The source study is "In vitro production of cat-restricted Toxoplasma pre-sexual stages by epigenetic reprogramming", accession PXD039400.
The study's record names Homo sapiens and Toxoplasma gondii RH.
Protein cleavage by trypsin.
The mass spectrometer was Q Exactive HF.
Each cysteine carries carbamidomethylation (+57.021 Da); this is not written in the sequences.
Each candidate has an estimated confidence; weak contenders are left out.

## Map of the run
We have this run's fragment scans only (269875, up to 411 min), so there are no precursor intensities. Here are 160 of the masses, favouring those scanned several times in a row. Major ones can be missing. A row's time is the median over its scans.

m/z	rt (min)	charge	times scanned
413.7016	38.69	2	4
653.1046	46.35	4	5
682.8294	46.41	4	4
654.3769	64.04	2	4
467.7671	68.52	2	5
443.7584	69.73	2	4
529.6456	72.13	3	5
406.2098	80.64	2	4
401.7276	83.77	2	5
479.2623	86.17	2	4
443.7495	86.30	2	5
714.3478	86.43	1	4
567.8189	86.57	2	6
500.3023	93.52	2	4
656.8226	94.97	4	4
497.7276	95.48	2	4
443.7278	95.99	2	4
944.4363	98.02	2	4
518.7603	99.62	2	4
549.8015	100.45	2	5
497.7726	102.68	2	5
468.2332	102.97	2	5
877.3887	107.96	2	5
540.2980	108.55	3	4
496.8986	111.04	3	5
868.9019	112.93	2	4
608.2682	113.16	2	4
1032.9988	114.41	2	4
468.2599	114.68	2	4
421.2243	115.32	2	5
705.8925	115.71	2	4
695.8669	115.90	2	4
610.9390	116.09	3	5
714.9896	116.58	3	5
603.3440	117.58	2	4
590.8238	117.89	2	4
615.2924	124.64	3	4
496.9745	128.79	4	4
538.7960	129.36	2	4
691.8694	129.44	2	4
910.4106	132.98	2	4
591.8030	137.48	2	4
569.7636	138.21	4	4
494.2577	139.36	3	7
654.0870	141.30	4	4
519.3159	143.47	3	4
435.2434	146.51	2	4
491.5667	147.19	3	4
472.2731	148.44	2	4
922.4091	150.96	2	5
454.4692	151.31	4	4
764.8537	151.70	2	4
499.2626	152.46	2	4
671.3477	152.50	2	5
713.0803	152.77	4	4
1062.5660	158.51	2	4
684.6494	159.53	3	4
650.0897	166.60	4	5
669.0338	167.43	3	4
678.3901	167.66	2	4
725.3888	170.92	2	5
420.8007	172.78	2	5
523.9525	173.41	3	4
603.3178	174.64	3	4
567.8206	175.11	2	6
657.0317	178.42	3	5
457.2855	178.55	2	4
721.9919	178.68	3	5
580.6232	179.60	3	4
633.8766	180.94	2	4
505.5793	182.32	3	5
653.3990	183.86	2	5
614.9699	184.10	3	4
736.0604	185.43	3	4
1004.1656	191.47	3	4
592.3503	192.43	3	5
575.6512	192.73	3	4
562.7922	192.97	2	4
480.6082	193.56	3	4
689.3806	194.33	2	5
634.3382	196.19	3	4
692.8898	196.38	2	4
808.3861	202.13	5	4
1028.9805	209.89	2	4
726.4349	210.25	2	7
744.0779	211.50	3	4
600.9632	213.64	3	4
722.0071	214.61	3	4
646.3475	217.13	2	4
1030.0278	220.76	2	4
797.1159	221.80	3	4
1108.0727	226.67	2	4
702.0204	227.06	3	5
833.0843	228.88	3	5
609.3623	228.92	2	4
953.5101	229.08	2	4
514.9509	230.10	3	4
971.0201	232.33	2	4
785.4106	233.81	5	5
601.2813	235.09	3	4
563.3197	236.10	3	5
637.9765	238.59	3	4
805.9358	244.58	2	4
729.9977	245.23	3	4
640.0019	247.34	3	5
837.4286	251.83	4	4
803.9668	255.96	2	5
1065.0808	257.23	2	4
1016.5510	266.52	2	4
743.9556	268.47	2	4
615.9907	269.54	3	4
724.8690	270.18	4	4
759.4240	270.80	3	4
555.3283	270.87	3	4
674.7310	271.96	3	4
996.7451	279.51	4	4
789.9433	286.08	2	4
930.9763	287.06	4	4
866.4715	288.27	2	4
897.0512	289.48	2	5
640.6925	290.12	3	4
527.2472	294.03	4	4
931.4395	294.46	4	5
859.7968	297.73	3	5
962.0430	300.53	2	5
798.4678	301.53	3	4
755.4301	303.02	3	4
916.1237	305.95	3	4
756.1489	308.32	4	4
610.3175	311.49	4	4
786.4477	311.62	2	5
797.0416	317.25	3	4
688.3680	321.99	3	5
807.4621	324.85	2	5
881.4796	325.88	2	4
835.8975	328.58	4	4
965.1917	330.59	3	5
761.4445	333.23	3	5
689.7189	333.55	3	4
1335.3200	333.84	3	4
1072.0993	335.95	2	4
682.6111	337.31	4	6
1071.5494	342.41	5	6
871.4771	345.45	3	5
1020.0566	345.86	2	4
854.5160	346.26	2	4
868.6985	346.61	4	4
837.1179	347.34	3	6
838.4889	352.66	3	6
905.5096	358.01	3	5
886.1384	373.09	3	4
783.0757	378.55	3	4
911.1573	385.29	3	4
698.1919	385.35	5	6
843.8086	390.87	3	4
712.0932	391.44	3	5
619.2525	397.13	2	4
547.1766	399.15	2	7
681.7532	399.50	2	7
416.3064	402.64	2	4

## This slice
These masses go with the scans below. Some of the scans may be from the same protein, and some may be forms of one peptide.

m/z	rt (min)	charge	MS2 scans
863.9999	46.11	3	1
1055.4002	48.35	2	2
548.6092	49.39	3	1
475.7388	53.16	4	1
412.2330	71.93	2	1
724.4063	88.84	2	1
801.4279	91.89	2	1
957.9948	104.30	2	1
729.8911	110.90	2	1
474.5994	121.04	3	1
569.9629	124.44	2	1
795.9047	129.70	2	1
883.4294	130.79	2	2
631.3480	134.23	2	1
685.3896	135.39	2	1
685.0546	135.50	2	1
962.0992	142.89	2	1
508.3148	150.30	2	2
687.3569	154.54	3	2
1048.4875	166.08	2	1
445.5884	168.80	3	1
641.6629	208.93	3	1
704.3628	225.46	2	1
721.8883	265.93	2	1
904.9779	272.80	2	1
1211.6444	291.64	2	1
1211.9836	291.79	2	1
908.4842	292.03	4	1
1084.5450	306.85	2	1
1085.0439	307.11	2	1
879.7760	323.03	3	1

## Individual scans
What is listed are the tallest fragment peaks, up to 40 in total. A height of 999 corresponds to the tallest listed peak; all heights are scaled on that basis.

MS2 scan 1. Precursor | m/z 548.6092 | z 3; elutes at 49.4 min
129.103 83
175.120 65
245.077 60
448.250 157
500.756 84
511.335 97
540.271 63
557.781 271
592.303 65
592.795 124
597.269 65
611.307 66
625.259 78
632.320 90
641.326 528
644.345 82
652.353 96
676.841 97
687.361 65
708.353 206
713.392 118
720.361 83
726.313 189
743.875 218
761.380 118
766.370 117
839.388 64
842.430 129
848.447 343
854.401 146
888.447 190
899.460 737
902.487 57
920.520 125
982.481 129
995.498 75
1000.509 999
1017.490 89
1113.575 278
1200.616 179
What it could be: {"FSQPVDAGEASPVSPR": "90%"}
Fragment ions: 899.46: y9, 641.33: y13++, 842.43: y8, 592.80: y12++, 713.39: y7, 632.32: y13-H2O++, 175.12: y1

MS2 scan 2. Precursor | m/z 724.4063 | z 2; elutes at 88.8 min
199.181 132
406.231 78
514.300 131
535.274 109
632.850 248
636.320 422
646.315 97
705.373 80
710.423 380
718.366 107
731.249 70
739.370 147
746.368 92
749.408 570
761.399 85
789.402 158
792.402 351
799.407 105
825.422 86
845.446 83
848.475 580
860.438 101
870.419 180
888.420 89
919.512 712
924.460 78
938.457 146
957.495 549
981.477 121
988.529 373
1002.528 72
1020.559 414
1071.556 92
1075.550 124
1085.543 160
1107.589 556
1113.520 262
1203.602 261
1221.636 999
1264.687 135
What it could be: {"ILNSTAVITEATSK": "99%"}
Fragment ions: 1221.64: y12, 919.51: y9, 848.48: y8, 749.41: y7, 1107.59: y11, 636.32: y6, 1020.56: y10, 199.18: a2, 535.27: y5, 406.23: y4

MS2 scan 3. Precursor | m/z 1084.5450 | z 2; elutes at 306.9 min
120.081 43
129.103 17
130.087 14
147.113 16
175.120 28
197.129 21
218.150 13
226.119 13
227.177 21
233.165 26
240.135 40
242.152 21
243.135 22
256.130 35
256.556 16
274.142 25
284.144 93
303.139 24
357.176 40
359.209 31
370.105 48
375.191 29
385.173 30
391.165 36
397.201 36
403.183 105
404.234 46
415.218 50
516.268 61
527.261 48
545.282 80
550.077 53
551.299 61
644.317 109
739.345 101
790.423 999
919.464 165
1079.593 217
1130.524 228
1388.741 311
What it could be: {"TTAEILFN[Deamidated]EMQVPAAFWAK": "60%", "TTAEILFNEMQ[Deamidated]VPAAFWAK": "15%", "TTAEILFNEMQVPAAFWAK with an M+1 precursor": "10%"}
Fragment ions under the best match: 790.42: y7, 644.32: internal PAAFWA, 403.18: b4, 551.30: y4, 516.27: b5, 415.22: internal TAEI, 404.23: y3, 120.08: Imm-F, 240.14: internal PAA, 256.13: b3-H2O, 385.17: b4-H2O, 375.19: a4, 274.14: b3, 243.14: internal EI, 197.13: internal VP, 227.18: internal IL, 129.10: y1-H2O, 147.11: y1, 130.09: y1-NH3, 218.15: y2

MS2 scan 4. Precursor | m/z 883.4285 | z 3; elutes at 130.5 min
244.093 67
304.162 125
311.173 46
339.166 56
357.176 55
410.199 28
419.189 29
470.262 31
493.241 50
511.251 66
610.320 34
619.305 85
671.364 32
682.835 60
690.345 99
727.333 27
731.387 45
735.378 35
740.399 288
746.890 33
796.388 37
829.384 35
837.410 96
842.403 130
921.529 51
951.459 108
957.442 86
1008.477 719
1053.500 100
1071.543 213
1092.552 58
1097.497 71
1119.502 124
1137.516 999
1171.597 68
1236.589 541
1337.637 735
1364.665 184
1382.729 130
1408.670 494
What it could be: unassigned

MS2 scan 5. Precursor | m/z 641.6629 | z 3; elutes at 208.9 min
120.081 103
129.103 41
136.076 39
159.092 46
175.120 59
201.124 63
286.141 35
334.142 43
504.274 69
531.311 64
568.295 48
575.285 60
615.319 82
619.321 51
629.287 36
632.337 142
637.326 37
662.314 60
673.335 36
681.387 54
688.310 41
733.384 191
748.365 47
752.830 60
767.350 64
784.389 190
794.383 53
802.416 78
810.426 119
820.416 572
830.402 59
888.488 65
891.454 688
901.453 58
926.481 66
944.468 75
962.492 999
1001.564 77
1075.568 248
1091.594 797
What it could be: {"FADVAASWLAASTQETVR": "99%"}
Fragment ions: 962.49: y9, 891.45: y8, 820.42: y7, 1075.57: y10, 733.38: y6, 632.34: y5, 120.08: Imm-F, 504.27: y4, 201.12: internal TV, 575.29: b6, 662.31: b7, 175.12: y1, 159.09: Imm-W, 334.14: b3, 286.14: internal ADV

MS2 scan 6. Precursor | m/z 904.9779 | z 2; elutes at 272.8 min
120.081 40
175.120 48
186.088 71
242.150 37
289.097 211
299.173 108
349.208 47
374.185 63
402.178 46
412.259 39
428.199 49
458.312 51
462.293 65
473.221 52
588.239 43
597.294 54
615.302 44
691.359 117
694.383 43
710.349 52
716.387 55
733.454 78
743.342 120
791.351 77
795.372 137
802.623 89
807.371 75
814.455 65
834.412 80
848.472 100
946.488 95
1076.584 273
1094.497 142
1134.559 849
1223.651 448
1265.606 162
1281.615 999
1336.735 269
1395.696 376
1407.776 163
What it could be: {"CAGLALFDLDGTLITTK": "99%"}
Fragment ions: 1223.65: y11, 1076.58: y10, 1336.74: y12, 289.10: b3, 1407.78: y13, 848.47: y8, 462.29: y4, 374.19: a4, 473.22: b5, 349.21: y3, 402.18: b4, 120.08: Imm-F, 242.15: internal AGL

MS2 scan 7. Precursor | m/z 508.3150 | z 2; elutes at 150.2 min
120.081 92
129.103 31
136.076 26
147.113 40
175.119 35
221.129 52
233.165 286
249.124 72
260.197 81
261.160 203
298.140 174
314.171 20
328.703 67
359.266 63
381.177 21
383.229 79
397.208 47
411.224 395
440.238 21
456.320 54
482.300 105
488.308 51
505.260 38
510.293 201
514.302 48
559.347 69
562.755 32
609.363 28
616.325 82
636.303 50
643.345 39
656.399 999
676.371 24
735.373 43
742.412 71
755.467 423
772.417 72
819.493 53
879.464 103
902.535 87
What it could be: {"LFVPAELVK": "98%"}
Fragment ions: 656.40: y6, 755.47: y7, 411.22: internal PAEL, 233.17: a2, 261.16: b2, 510.29: internal PAELV, 298.14: internal PAE, 120.08: Imm-F, 902.54: y8, 559.35: y5, 328.70: y6++, 359.27: y3, 488.31: y4, 397.21: internal VPAE, 147.11: y1, 129.10: y1-H2O, 314.17: internal AEL

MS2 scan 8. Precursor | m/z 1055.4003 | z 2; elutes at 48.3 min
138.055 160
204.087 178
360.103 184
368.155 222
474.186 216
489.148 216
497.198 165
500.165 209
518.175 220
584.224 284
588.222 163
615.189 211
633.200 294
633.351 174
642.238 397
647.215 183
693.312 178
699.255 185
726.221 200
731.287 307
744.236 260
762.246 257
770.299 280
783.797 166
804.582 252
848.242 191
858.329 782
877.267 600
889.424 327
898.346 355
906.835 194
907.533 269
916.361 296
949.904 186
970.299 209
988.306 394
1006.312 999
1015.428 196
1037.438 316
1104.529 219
What it could be: {"SADDEDEDEVEQQESENAA": "90%"}
Fragment ions: 1006.31: b9, 877.27: b8, 988.31: b9-H2O, 731.29: y7-NH3, 633.20: b6, 744.24: b7-H2O, 762.25: b7, 518.18: b5, 474.19: y5-NH3, 489.15: internal DEDE, 615.19: b6-H2O, 500.17: b5-H2O, 360.10: internal DDE

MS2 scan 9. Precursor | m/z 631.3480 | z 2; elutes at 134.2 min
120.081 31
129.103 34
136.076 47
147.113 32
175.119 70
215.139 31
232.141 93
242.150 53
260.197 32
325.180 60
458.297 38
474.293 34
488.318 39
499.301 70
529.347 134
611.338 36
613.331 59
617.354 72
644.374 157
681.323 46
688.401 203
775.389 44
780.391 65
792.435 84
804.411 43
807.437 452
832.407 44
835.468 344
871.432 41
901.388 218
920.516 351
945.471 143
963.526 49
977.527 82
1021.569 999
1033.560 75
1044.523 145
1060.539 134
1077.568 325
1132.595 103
What it could be: {"AINQFAEVLTR": "99%"}
Fragment ions: 835.47: y7, 1077.57: y9, 688.40: y6, 1060.54: y9-NH3, 617.35: y5, 175.12: y1, 963.53: y8, 488.32: y4, 120.08: Imm-F

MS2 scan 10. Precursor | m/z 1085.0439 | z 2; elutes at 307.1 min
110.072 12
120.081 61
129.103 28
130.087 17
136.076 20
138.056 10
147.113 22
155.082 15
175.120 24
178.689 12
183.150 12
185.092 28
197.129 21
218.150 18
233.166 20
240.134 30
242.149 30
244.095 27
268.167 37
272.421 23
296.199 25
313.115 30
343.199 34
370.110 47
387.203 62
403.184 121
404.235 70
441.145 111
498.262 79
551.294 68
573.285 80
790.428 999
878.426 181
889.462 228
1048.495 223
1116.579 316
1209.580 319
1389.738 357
What it could be: {"TTAEILFN[Deamidated]EMQVPAAFWAK with an M+1 precursor": "65%", "TTAEILFNEMQ[Deamidated]VPAAFWAK with an M+1 precursor": "20%"}
Fragment ions under the best match: 790.43: y7, 403.18: b4, 573.29: internal PAAFW, 498.26: b5-H2O, 404.24: y3, 551.29: y4, 387.20: y3-NH3, 120.08: Imm-F, 268.17: internal VPA, 240.13: internal PAA, 129.10: y1-H2O, 185.09: b2-H2O, 147.11: y1, 197.13: internal VP, 218.15: y2, 130.09: y1-NH3

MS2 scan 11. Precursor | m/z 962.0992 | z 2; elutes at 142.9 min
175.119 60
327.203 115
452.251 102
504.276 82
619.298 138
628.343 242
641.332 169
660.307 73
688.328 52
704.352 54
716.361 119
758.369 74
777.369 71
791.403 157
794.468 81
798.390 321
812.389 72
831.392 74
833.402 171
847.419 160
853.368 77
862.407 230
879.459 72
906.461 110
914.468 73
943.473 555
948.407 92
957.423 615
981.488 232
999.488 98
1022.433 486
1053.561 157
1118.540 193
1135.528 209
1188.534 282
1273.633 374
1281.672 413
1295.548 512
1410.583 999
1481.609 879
What it could be: no peptide assigned

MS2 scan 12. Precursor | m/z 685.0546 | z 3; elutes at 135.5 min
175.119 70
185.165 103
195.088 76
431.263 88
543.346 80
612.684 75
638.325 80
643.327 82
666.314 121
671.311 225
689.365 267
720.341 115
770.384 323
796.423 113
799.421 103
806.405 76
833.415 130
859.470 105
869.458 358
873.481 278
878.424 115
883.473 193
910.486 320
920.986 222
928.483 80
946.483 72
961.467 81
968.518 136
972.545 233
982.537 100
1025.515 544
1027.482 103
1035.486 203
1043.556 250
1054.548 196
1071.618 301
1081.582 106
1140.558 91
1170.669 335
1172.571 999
What it could be: {"LVAEGYHLVVVSNQLGVQK": "90%"}
Fragment ions: 770.38: b7, 1071.62: y10, 873.48: y8, 972.55: y9, 883.47: b8, 185.17: a2, 982.54: b9, 431.26: y4

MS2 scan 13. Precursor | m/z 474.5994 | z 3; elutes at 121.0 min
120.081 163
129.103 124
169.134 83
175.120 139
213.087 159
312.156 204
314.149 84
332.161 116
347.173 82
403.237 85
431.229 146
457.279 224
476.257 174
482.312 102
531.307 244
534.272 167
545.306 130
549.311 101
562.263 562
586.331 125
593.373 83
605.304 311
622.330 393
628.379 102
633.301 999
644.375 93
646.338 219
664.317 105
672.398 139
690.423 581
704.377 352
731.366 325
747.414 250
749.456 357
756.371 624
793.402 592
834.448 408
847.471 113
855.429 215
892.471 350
What it could be: {"FREEAVPSFVLK": "90%"}
Fragment ions: 633.30: b5, 690.42: y6, 562.26: b4, 605.30: a5, 120.08: Imm-F, 431.23: internal VPSF, 672.40: y6-H2O, 129.10: y1-H2O, 332.16: internal PSF, 314.15: internal PSF-H2O, 593.37: y5
Probable second peptide in the scan: IGDELVFDMKPR (3+), giving 175.12: y1, 531.31: y4, 646.34: y5, 793.40: y6, 892.47: y7

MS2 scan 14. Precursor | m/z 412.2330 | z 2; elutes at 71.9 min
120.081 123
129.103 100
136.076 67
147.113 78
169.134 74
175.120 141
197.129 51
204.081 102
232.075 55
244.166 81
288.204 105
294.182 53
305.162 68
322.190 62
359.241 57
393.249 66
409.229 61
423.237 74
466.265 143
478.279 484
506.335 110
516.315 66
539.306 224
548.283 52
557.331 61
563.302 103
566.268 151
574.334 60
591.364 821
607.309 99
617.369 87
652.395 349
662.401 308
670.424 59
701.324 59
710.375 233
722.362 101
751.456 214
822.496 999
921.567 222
What it could be: {"IFDLTSK": "90%"}
Fragment ions: 710.38: y6, 120.08: Imm-F, 563.30: y5, 129.10: y1-H2O, 147.11: y1
Probable second peptide in the scan: GCPVAVLHNLR (3+), giving 175.12: y1, 288.20: y2, 539.31: y4, 751.46: y6, 822.50: y7, 921.57: y8

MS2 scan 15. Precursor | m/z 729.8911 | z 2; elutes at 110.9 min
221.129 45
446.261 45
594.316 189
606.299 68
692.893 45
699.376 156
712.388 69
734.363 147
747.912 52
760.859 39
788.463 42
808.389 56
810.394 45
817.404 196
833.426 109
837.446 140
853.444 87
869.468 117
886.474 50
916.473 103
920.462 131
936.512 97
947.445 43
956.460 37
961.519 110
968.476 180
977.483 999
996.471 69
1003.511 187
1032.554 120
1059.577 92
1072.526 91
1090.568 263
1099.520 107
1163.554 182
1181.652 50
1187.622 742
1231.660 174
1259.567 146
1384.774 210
What it could be: {"GTLPIGSVQSGWTR": "99%"}
Fragment ions: 977.48: y9, 1187.62: y11, 1090.57: y10, 594.32: y11++, 734.36: y6, 920.46: y8, 833.43: y7, 606.30: y5

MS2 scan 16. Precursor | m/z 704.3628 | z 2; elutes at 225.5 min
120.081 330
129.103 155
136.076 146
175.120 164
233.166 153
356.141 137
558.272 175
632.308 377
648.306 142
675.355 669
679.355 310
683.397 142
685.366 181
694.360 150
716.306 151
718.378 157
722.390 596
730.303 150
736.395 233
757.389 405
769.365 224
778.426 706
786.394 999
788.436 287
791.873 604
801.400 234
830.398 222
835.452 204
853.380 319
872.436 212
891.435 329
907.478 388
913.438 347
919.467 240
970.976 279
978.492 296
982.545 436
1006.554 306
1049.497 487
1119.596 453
What it could be: no reliable match

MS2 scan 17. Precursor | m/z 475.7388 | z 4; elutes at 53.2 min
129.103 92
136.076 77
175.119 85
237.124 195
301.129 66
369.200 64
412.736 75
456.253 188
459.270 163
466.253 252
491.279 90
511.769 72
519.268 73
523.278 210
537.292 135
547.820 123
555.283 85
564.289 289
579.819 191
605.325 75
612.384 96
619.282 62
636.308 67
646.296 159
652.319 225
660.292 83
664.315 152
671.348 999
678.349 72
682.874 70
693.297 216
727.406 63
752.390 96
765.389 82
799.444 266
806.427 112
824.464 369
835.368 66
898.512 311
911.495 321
What it could be: {"GGLDSETLSESPDHSLKK": "90%"}
Fragment ions: 671.35: y12++, 824.46: y7, 911.50: y8, 564.29: y10++, 456.25: y8++, 612.38: y5, 129.10: y1-H2O, 555.28: y10-H2O++, 660.29: b7, 412.74: y7++, 511.77: y9-H2O++, 727.41: y6

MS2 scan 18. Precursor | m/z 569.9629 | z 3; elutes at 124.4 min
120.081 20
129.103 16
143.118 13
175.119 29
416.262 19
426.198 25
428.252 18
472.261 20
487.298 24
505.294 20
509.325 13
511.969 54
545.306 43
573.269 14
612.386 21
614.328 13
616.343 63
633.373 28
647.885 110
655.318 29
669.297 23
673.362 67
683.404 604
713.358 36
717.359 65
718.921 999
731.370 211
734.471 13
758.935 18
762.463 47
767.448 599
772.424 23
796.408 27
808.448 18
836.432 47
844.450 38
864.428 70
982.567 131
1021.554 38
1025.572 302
What it could be: {"KYPVGGDFLDEQLAR": "99%"}
Fragment ions: 731.37: y6, 864.43: b8, 717.36: b7, 616.34: y5, 836.43: a8, 545.31: b5, 844.45: y7, 713.36: y6-H2O, 175.12: y1, 487.30: y4, 120.08: Imm-F

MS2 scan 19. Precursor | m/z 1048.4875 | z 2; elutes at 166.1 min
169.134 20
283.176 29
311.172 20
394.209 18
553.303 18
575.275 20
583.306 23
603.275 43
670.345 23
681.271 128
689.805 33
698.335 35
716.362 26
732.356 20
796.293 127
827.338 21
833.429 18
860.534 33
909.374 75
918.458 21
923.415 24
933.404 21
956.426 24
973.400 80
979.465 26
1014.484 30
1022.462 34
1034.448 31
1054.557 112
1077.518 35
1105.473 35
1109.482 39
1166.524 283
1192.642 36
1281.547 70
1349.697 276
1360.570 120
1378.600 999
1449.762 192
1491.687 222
What it could be: {"GGPVYELPDGSLLDCDCVK with an M+2 precursor": "99%"}
Fragment ions: 1378.60: y12, 1166.52: y10, 1491.69: y13, 681.27: y5, 796.29: y6, 1360.57: y12-H2O, 909.37: y7, 1281.55: y11, 603.28: b6, 1109.48: y9, 1022.46: y8, 689.81: y12++, 283.18: a4, 716.36: b7, 583.31: internal PDGSLL, 311.17: b4

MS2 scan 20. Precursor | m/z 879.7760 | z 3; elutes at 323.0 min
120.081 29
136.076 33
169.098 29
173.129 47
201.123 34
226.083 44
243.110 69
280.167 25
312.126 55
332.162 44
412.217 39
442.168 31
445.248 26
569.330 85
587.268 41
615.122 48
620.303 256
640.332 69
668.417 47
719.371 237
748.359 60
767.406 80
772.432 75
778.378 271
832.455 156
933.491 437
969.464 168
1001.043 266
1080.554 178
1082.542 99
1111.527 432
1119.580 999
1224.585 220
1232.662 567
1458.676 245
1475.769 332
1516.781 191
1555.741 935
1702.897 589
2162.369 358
What it could be: {"NQSFCPTVNLDKLWTLVSEQTR with an M+1 precursor": "90%"}
Fragment ions: 1119.58: y9, 1702.90: y14, 1232.66: y10, 933.49: y8, 1475.77: y12, 620.30: y5, 719.37: y6, 1080.55: y18++, 832.46: y7, 243.11: b2, 640.33: internal PTVNLD, 312.13: b3-H2O, 173.13: internal TV-CO, 226.08: b2-NH3, 412.22: internal PTVN, 201.12: internal TV, 120.08: Imm-F

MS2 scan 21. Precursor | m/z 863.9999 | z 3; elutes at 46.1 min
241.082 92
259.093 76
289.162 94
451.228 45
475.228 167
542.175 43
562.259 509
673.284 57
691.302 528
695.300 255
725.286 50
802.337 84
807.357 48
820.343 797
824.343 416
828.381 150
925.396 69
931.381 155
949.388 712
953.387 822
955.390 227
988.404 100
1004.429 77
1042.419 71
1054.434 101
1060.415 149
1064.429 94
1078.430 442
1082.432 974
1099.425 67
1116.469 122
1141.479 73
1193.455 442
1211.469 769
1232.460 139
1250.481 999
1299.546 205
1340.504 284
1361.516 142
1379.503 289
What it could be: {"VHVDEDEEEEEGDEEEESGEGGR": "99%"}
Fragment ions: 1250.48: y12, 1082.43: b9, 953.39: b8, 820.34: y8, 1211.47: b10, 949.39: y9, 691.30: y7, 562.26: y6, 1193.46: y11, 1078.43: y10, 824.34: b7, 1340.50: b11, 695.30: b6, 475.23: y5, 931.38: y9-H2O, 1060.42: y10-H2O, 1361.52: y13-H2O, 1232.46: y12-H2O, 1054.43: a9, 289.16: y3, 1064.43: b9-H2O, 241.08: internal EE-H2O, 802.34: y8-H2O, 259.09: internal EE, 925.40: a8, 673.28: y7-H2O, 451.23: b4

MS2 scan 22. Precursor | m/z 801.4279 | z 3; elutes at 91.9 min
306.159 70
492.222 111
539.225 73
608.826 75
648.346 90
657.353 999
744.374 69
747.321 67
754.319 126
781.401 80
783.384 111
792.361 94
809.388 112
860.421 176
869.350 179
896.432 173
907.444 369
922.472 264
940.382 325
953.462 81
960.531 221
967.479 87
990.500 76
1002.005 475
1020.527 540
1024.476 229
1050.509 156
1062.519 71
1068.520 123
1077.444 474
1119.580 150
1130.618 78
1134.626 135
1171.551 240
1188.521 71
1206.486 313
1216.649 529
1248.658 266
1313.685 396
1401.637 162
What it could be: no confident match
Some peaks fit a peptide that may have been co-isolated: VIAIEHADFDGMER (2+), giving 492.22: y4, 754.32: y6, 869.35: y7, 940.38: y8, 1077.44: y9, 1206.49: y10

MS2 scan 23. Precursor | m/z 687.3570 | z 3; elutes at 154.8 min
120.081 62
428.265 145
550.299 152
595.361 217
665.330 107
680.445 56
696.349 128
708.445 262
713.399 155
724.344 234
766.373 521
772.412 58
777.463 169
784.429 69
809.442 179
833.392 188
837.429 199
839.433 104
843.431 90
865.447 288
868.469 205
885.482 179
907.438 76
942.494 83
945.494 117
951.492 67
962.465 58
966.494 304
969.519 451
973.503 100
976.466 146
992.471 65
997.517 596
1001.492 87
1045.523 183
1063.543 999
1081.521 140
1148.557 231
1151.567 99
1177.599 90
What it could be: {"ERPVLLCEPTVTDVEFR": "99%"}
Fragment ions: 1063.54: y9, 997.52: b8, 766.37: y6, 969.52: a8, 966.49: y8, 865.45: y7, 708.45: b6, 724.34: y12-H2O++, 595.36: b5, 868.47: b7, 1045.52: y9-H2O, 550.30: y4, 665.33: y5, 839.43: y14++, 1177.60: b10-H2O, 120.08: Imm-F, 680.45: a6
Probable second peptide in the scan: KACGDSTLTQITAGLDPVGR (3+), giving 428.27: y4, 713.40: y7, 784.43: y8, 885.48: y9

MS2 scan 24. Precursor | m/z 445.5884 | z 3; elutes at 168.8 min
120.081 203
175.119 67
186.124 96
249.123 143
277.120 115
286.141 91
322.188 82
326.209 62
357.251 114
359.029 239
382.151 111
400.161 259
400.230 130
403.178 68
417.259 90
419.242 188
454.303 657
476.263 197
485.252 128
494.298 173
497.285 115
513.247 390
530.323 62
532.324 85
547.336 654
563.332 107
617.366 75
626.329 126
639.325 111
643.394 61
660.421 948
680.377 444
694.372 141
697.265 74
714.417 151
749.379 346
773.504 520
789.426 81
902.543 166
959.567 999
What it could be: {"FEVGEILFRPK": "99%"}
Fragment ions: 959.57: y8, 660.42: y5, 547.34: y4, 773.50: y6, 120.08: Imm-F, 902.54: y7, 249.12: a2, 277.12: b2, 286.14: internal EVG, 417.26: internal LFR, 643.39: y5-NH3

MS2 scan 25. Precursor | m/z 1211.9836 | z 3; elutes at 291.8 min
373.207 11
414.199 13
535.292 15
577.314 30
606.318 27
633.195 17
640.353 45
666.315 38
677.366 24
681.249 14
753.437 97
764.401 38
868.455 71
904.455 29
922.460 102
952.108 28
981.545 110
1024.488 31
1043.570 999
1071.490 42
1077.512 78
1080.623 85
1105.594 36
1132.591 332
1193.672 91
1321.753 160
What it could be: {"PPPTAAAASASPLPASASPPIGGEDVGALVIDIGAHTVR with an M+3 precursor": "90%"}
Fragment ions: 1043.57: y21++, 1132.59: b13, 1321.75: y13, 981.55: y9, 922.46: b11, 753.44: y7, 1080.62: y10, 868.46: y8, 640.35: y6, 764.40: b9, 904.46: b11-H2O, 606.32: b7, 677.37: b8, 535.29: b6, 414.20: internal PASAS

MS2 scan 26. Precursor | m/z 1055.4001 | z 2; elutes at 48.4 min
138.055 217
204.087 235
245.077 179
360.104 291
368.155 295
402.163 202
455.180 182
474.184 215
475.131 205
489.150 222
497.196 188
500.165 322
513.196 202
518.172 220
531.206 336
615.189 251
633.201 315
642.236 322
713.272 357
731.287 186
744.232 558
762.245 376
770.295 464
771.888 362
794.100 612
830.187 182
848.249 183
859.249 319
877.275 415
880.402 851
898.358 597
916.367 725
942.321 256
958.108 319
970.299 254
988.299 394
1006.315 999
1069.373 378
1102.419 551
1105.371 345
Same precursor as scan 8 and at about the same time. Recurring here: that scan's b5, b6, b7, b8 and b9.
What it could be: {"SADDEDEDEVEQQESENAA": "90%"}
Fragment ions: 1006.32: b9, 744.23: b7-H2O, 877.28: b8, 988.30: b9-H2O, 762.25: b7, 1105.37: b10, 500.17: b5-H2O, 859.25: b8-H2O, 633.20: b6, 360.10: internal DDE, 615.19: b6-H2O, 489.15: internal DEDE, 518.17: b5, 474.18: y5-NH3, 475.13: internal DDED, 402.16: internal SENA, 731.29: y7-NH3

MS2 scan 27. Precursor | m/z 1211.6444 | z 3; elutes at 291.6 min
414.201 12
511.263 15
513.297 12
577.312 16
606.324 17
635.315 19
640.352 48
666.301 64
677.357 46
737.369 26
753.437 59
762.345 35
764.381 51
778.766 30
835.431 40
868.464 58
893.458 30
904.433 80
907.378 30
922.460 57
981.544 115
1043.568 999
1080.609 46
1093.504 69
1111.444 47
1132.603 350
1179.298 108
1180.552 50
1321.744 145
What it could be: {"PPPTAAAASASPLPASASPPIGGEDVGALVIDIGAHTVR with an M+2 precursor": "90%"}
Fragment ions: 1043.57: y21++, 1132.60: b13, 1321.74: y13, 981.54: y9, 753.44: y7, 868.46: y8, 922.46: b11, 640.35: y6, 677.36: b8, 1080.61: y10, 835.43: b10, 606.32: b7, 414.20: internal PASAS

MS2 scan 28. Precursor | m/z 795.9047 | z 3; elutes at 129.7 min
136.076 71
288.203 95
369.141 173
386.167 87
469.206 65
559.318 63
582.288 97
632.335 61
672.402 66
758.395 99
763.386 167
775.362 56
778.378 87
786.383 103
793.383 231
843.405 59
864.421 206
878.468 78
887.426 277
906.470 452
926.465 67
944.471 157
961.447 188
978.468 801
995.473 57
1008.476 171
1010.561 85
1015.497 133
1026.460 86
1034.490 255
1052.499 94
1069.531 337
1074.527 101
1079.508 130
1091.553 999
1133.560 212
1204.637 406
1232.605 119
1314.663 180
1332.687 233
What it could be: no confident match

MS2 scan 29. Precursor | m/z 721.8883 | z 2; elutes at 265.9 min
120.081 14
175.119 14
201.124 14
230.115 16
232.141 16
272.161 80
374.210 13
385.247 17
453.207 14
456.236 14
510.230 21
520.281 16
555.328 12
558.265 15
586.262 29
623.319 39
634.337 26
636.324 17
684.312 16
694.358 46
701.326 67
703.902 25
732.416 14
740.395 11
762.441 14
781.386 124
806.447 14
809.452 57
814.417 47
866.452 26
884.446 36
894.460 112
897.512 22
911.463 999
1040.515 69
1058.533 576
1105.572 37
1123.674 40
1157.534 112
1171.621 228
What it could be: {"SALLFPLSFYER": "99%"}
Fragment ions: 911.46: y7, 1058.53: y8, 1171.62: y9, 272.16: b3, 1040.52: y8-H2O, 701.33: y5, 814.42: y6, 634.34: y10-NH3++, 385.25: b4, 175.12: y1, 201.12: internal LS, 456.24: y7++, 120.08: Imm-F
Probable second peptide in the scan: SVDFHPTEPFLLSALYDGR (3+), giving 232.14: y2, 510.23: y4, 586.26: b5, 623.32: y5, 694.36: y6, 781.39: y7, 1157.53: b10

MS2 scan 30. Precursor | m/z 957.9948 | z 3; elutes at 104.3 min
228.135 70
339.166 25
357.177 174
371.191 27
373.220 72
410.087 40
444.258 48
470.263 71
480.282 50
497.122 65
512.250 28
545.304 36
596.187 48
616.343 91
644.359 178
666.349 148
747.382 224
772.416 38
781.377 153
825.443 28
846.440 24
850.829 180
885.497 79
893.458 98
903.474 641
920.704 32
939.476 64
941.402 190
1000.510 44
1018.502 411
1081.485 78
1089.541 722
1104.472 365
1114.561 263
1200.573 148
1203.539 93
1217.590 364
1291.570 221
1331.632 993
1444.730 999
What it could be: unidentified

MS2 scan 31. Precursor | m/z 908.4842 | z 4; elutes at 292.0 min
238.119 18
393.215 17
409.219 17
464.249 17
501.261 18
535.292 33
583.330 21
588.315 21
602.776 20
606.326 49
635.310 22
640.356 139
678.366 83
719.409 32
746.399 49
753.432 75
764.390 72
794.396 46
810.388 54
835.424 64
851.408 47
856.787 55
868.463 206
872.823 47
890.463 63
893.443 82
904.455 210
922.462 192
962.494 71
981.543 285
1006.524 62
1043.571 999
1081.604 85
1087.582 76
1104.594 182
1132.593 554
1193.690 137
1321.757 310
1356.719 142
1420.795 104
What it could be: {"PPPTAAAASASPLPASASPPIGGEDVGALVIDIGAHTVR": "90%"}
Fragment ions: 1043.57: y21++, 1132.59: b13, 1321.76: y13, 981.54: y9, 904.46: b11-H2O, 868.46: y8, 922.46: b11, 640.36: y6, 1193.69: y11, 753.43: y7, 764.39: b9, 835.42: b10, 606.33: b7, 535.29: b6, 588.32: b7-H2O, 583.33: y5, 409.22: internal AHTV, 464.25: b5, 393.22: b4

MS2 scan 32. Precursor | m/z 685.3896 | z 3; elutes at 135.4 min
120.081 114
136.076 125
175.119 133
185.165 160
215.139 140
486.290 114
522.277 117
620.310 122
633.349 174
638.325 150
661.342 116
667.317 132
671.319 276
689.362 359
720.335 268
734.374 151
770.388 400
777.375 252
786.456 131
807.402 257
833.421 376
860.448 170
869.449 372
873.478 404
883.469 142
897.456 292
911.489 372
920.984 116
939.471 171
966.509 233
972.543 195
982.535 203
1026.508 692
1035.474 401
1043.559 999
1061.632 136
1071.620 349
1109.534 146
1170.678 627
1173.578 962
What it could be: {"LVAEGYHLVVVSNQLGVQK with an M+1 precursor": "90%"}
Fragment ions: 1170.68: y11, 873.48: y8, 770.39: b7, 1071.62: y10, 982.54: b9, 972.54: y9, 185.17: a2, 883.47: b8, 786.46: y7, 136.08: Imm-Y, 920.98: y17++

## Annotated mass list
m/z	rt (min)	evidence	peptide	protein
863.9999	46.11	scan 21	VHVDEDEEEEEGDEEEESGEGGR	Actin-like family protein ARP4a, putative (B9QIU0)
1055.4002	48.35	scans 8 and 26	SADDEDEDEVEQQESENAA	Uncharacterized protein (A0A0F7US40)
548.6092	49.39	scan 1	FSQPVDAGEASPVSPR	Uncharacterized protein (V4ZCK5)
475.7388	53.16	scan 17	GGLDSETLSESPDHSLKK	Uncharacterized protein (A0A0F7US40)
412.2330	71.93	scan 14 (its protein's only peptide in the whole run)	IFDLTSK	Uncharacterized protein (A0A125YKF6) (rests on one peptide)
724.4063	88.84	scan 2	ILNSTAVITEATSK	Polynucleotide kinase 3 phosphatase (A0A125YUC0)
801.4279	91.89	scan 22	unknown	-
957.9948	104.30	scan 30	unknown	-
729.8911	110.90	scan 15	GTLPIGSVQSGWTR	Polynucleotide kinase 3 phosphatase (A0A125YUC0)
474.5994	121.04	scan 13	FREEAVPSFVLK	Polynucleotide kinase 3 phosphatase (A0A125YUC0)
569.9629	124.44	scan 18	KYPVGGDFLDEQLAR	Actin-like family protein ARP4a, putative (B9QIU0)
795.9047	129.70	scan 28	unknown	-
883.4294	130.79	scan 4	unknown	-
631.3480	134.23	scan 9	AINQFAEVLTR	DOCK5
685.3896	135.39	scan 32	LVAEGYHLVVVSNQLGVQK with an M+1 precursor	Polynucleotide kinase 3 phosphatase (A0A125YUC0)
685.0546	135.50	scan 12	LVAEGYHLVVVSNQLGVQK	Polynucleotide kinase 3 phosphatase (A0A125YUC0)
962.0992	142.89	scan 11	unknown	-
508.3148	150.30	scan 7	LFVPAELVK	Polynucleotide kinase 3 phosphatase (A0A125YUC0)
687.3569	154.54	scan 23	ERPVLLCEPTVTDVEFR	Actin-like family protein ARP4a, putative (B9QIU0)
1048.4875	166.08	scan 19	GGPVYELPDGSLLDCDCVK with an M+2 precursor	Actin-like family protein ARP4a, putative (B9QIU0)
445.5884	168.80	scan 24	FEVGEILFRPK	Actin-like family protein ARP4a, putative (B9QIU0)
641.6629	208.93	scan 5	FADVAASWLAASTQETVR	Actin-like family protein ARP4a, putative (B9QIU0)
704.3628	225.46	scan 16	unknown	-
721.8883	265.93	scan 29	SALLFPLSFYER	Actin-like family protein ARP4a, putative (B9QIU0)
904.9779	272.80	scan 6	CAGLALFDLDGTLITTK	Polynucleotide kinase 3 phosphatase (A0A125YUC0)
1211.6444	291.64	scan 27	PPPTAAAASASPLPASASPPIGGEDVGALVIDIGAHTVR with an M+2 precursor	Actin-like family protein ARP4a, putative (B9QIU0)
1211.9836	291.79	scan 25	PPPTAAAASASPLPASASPPIGGEDVGALVIDIGAHTVR with an M+3 precursor	Actin-like family protein ARP4a, putative (B9QIU0)
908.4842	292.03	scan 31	PPPTAAAASASPLPASASPPIGGEDVGALVIDIGAHTVR	Actin-like family protein ARP4a, putative (B9QIU0)
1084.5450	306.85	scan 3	TTAEILFN[Deamidated]EMQVPAAFWAK (uncertain)	Actin-like family protein ARP4a, putative (B9QIU0)
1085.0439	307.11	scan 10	TTAEILFN[Deamidated]EMQVPAAFWAK with an M+1 precursor (uncertain)	Actin-like family protein ARP4a, putative (B9QIU0)
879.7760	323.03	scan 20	NQSFCPTVNLDKLWTLVSEQTR with an M+1 precursor	-

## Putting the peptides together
- Scans 2, 6, 7, 12, 13, 15 and 32: 6 peptides of Polynucleotide kinase 3 phosphatase (TGVEG_208320, A0A125YUC0, Toxoplasma gondii). These scans cover residues 157-173, 200-218, 383-396, 414-427, 430-438 and 644-655 of its 703 residues.
- Scans 3, 5, 10, 18, 19, 21, 23, 24, 25, 27, 29 and 31: 9 peptides of Actin-like family protein ARP4a, putative (BN1205_056320, B9QIU0, Toxoplasma gondii). These scans cover residues 2-40, 147-158, 257-273, 275-293, 334-348, 443-460, 469-491 and 547-576 of its 727 residues.
- Scans 8, 17 and 26: 2 peptides of Uncharacterized protein (BN1205_033390, A0A0F7US40, Toxoplasma gondii). These scans cover residues 199-216 and 282-300 of its 300 residues.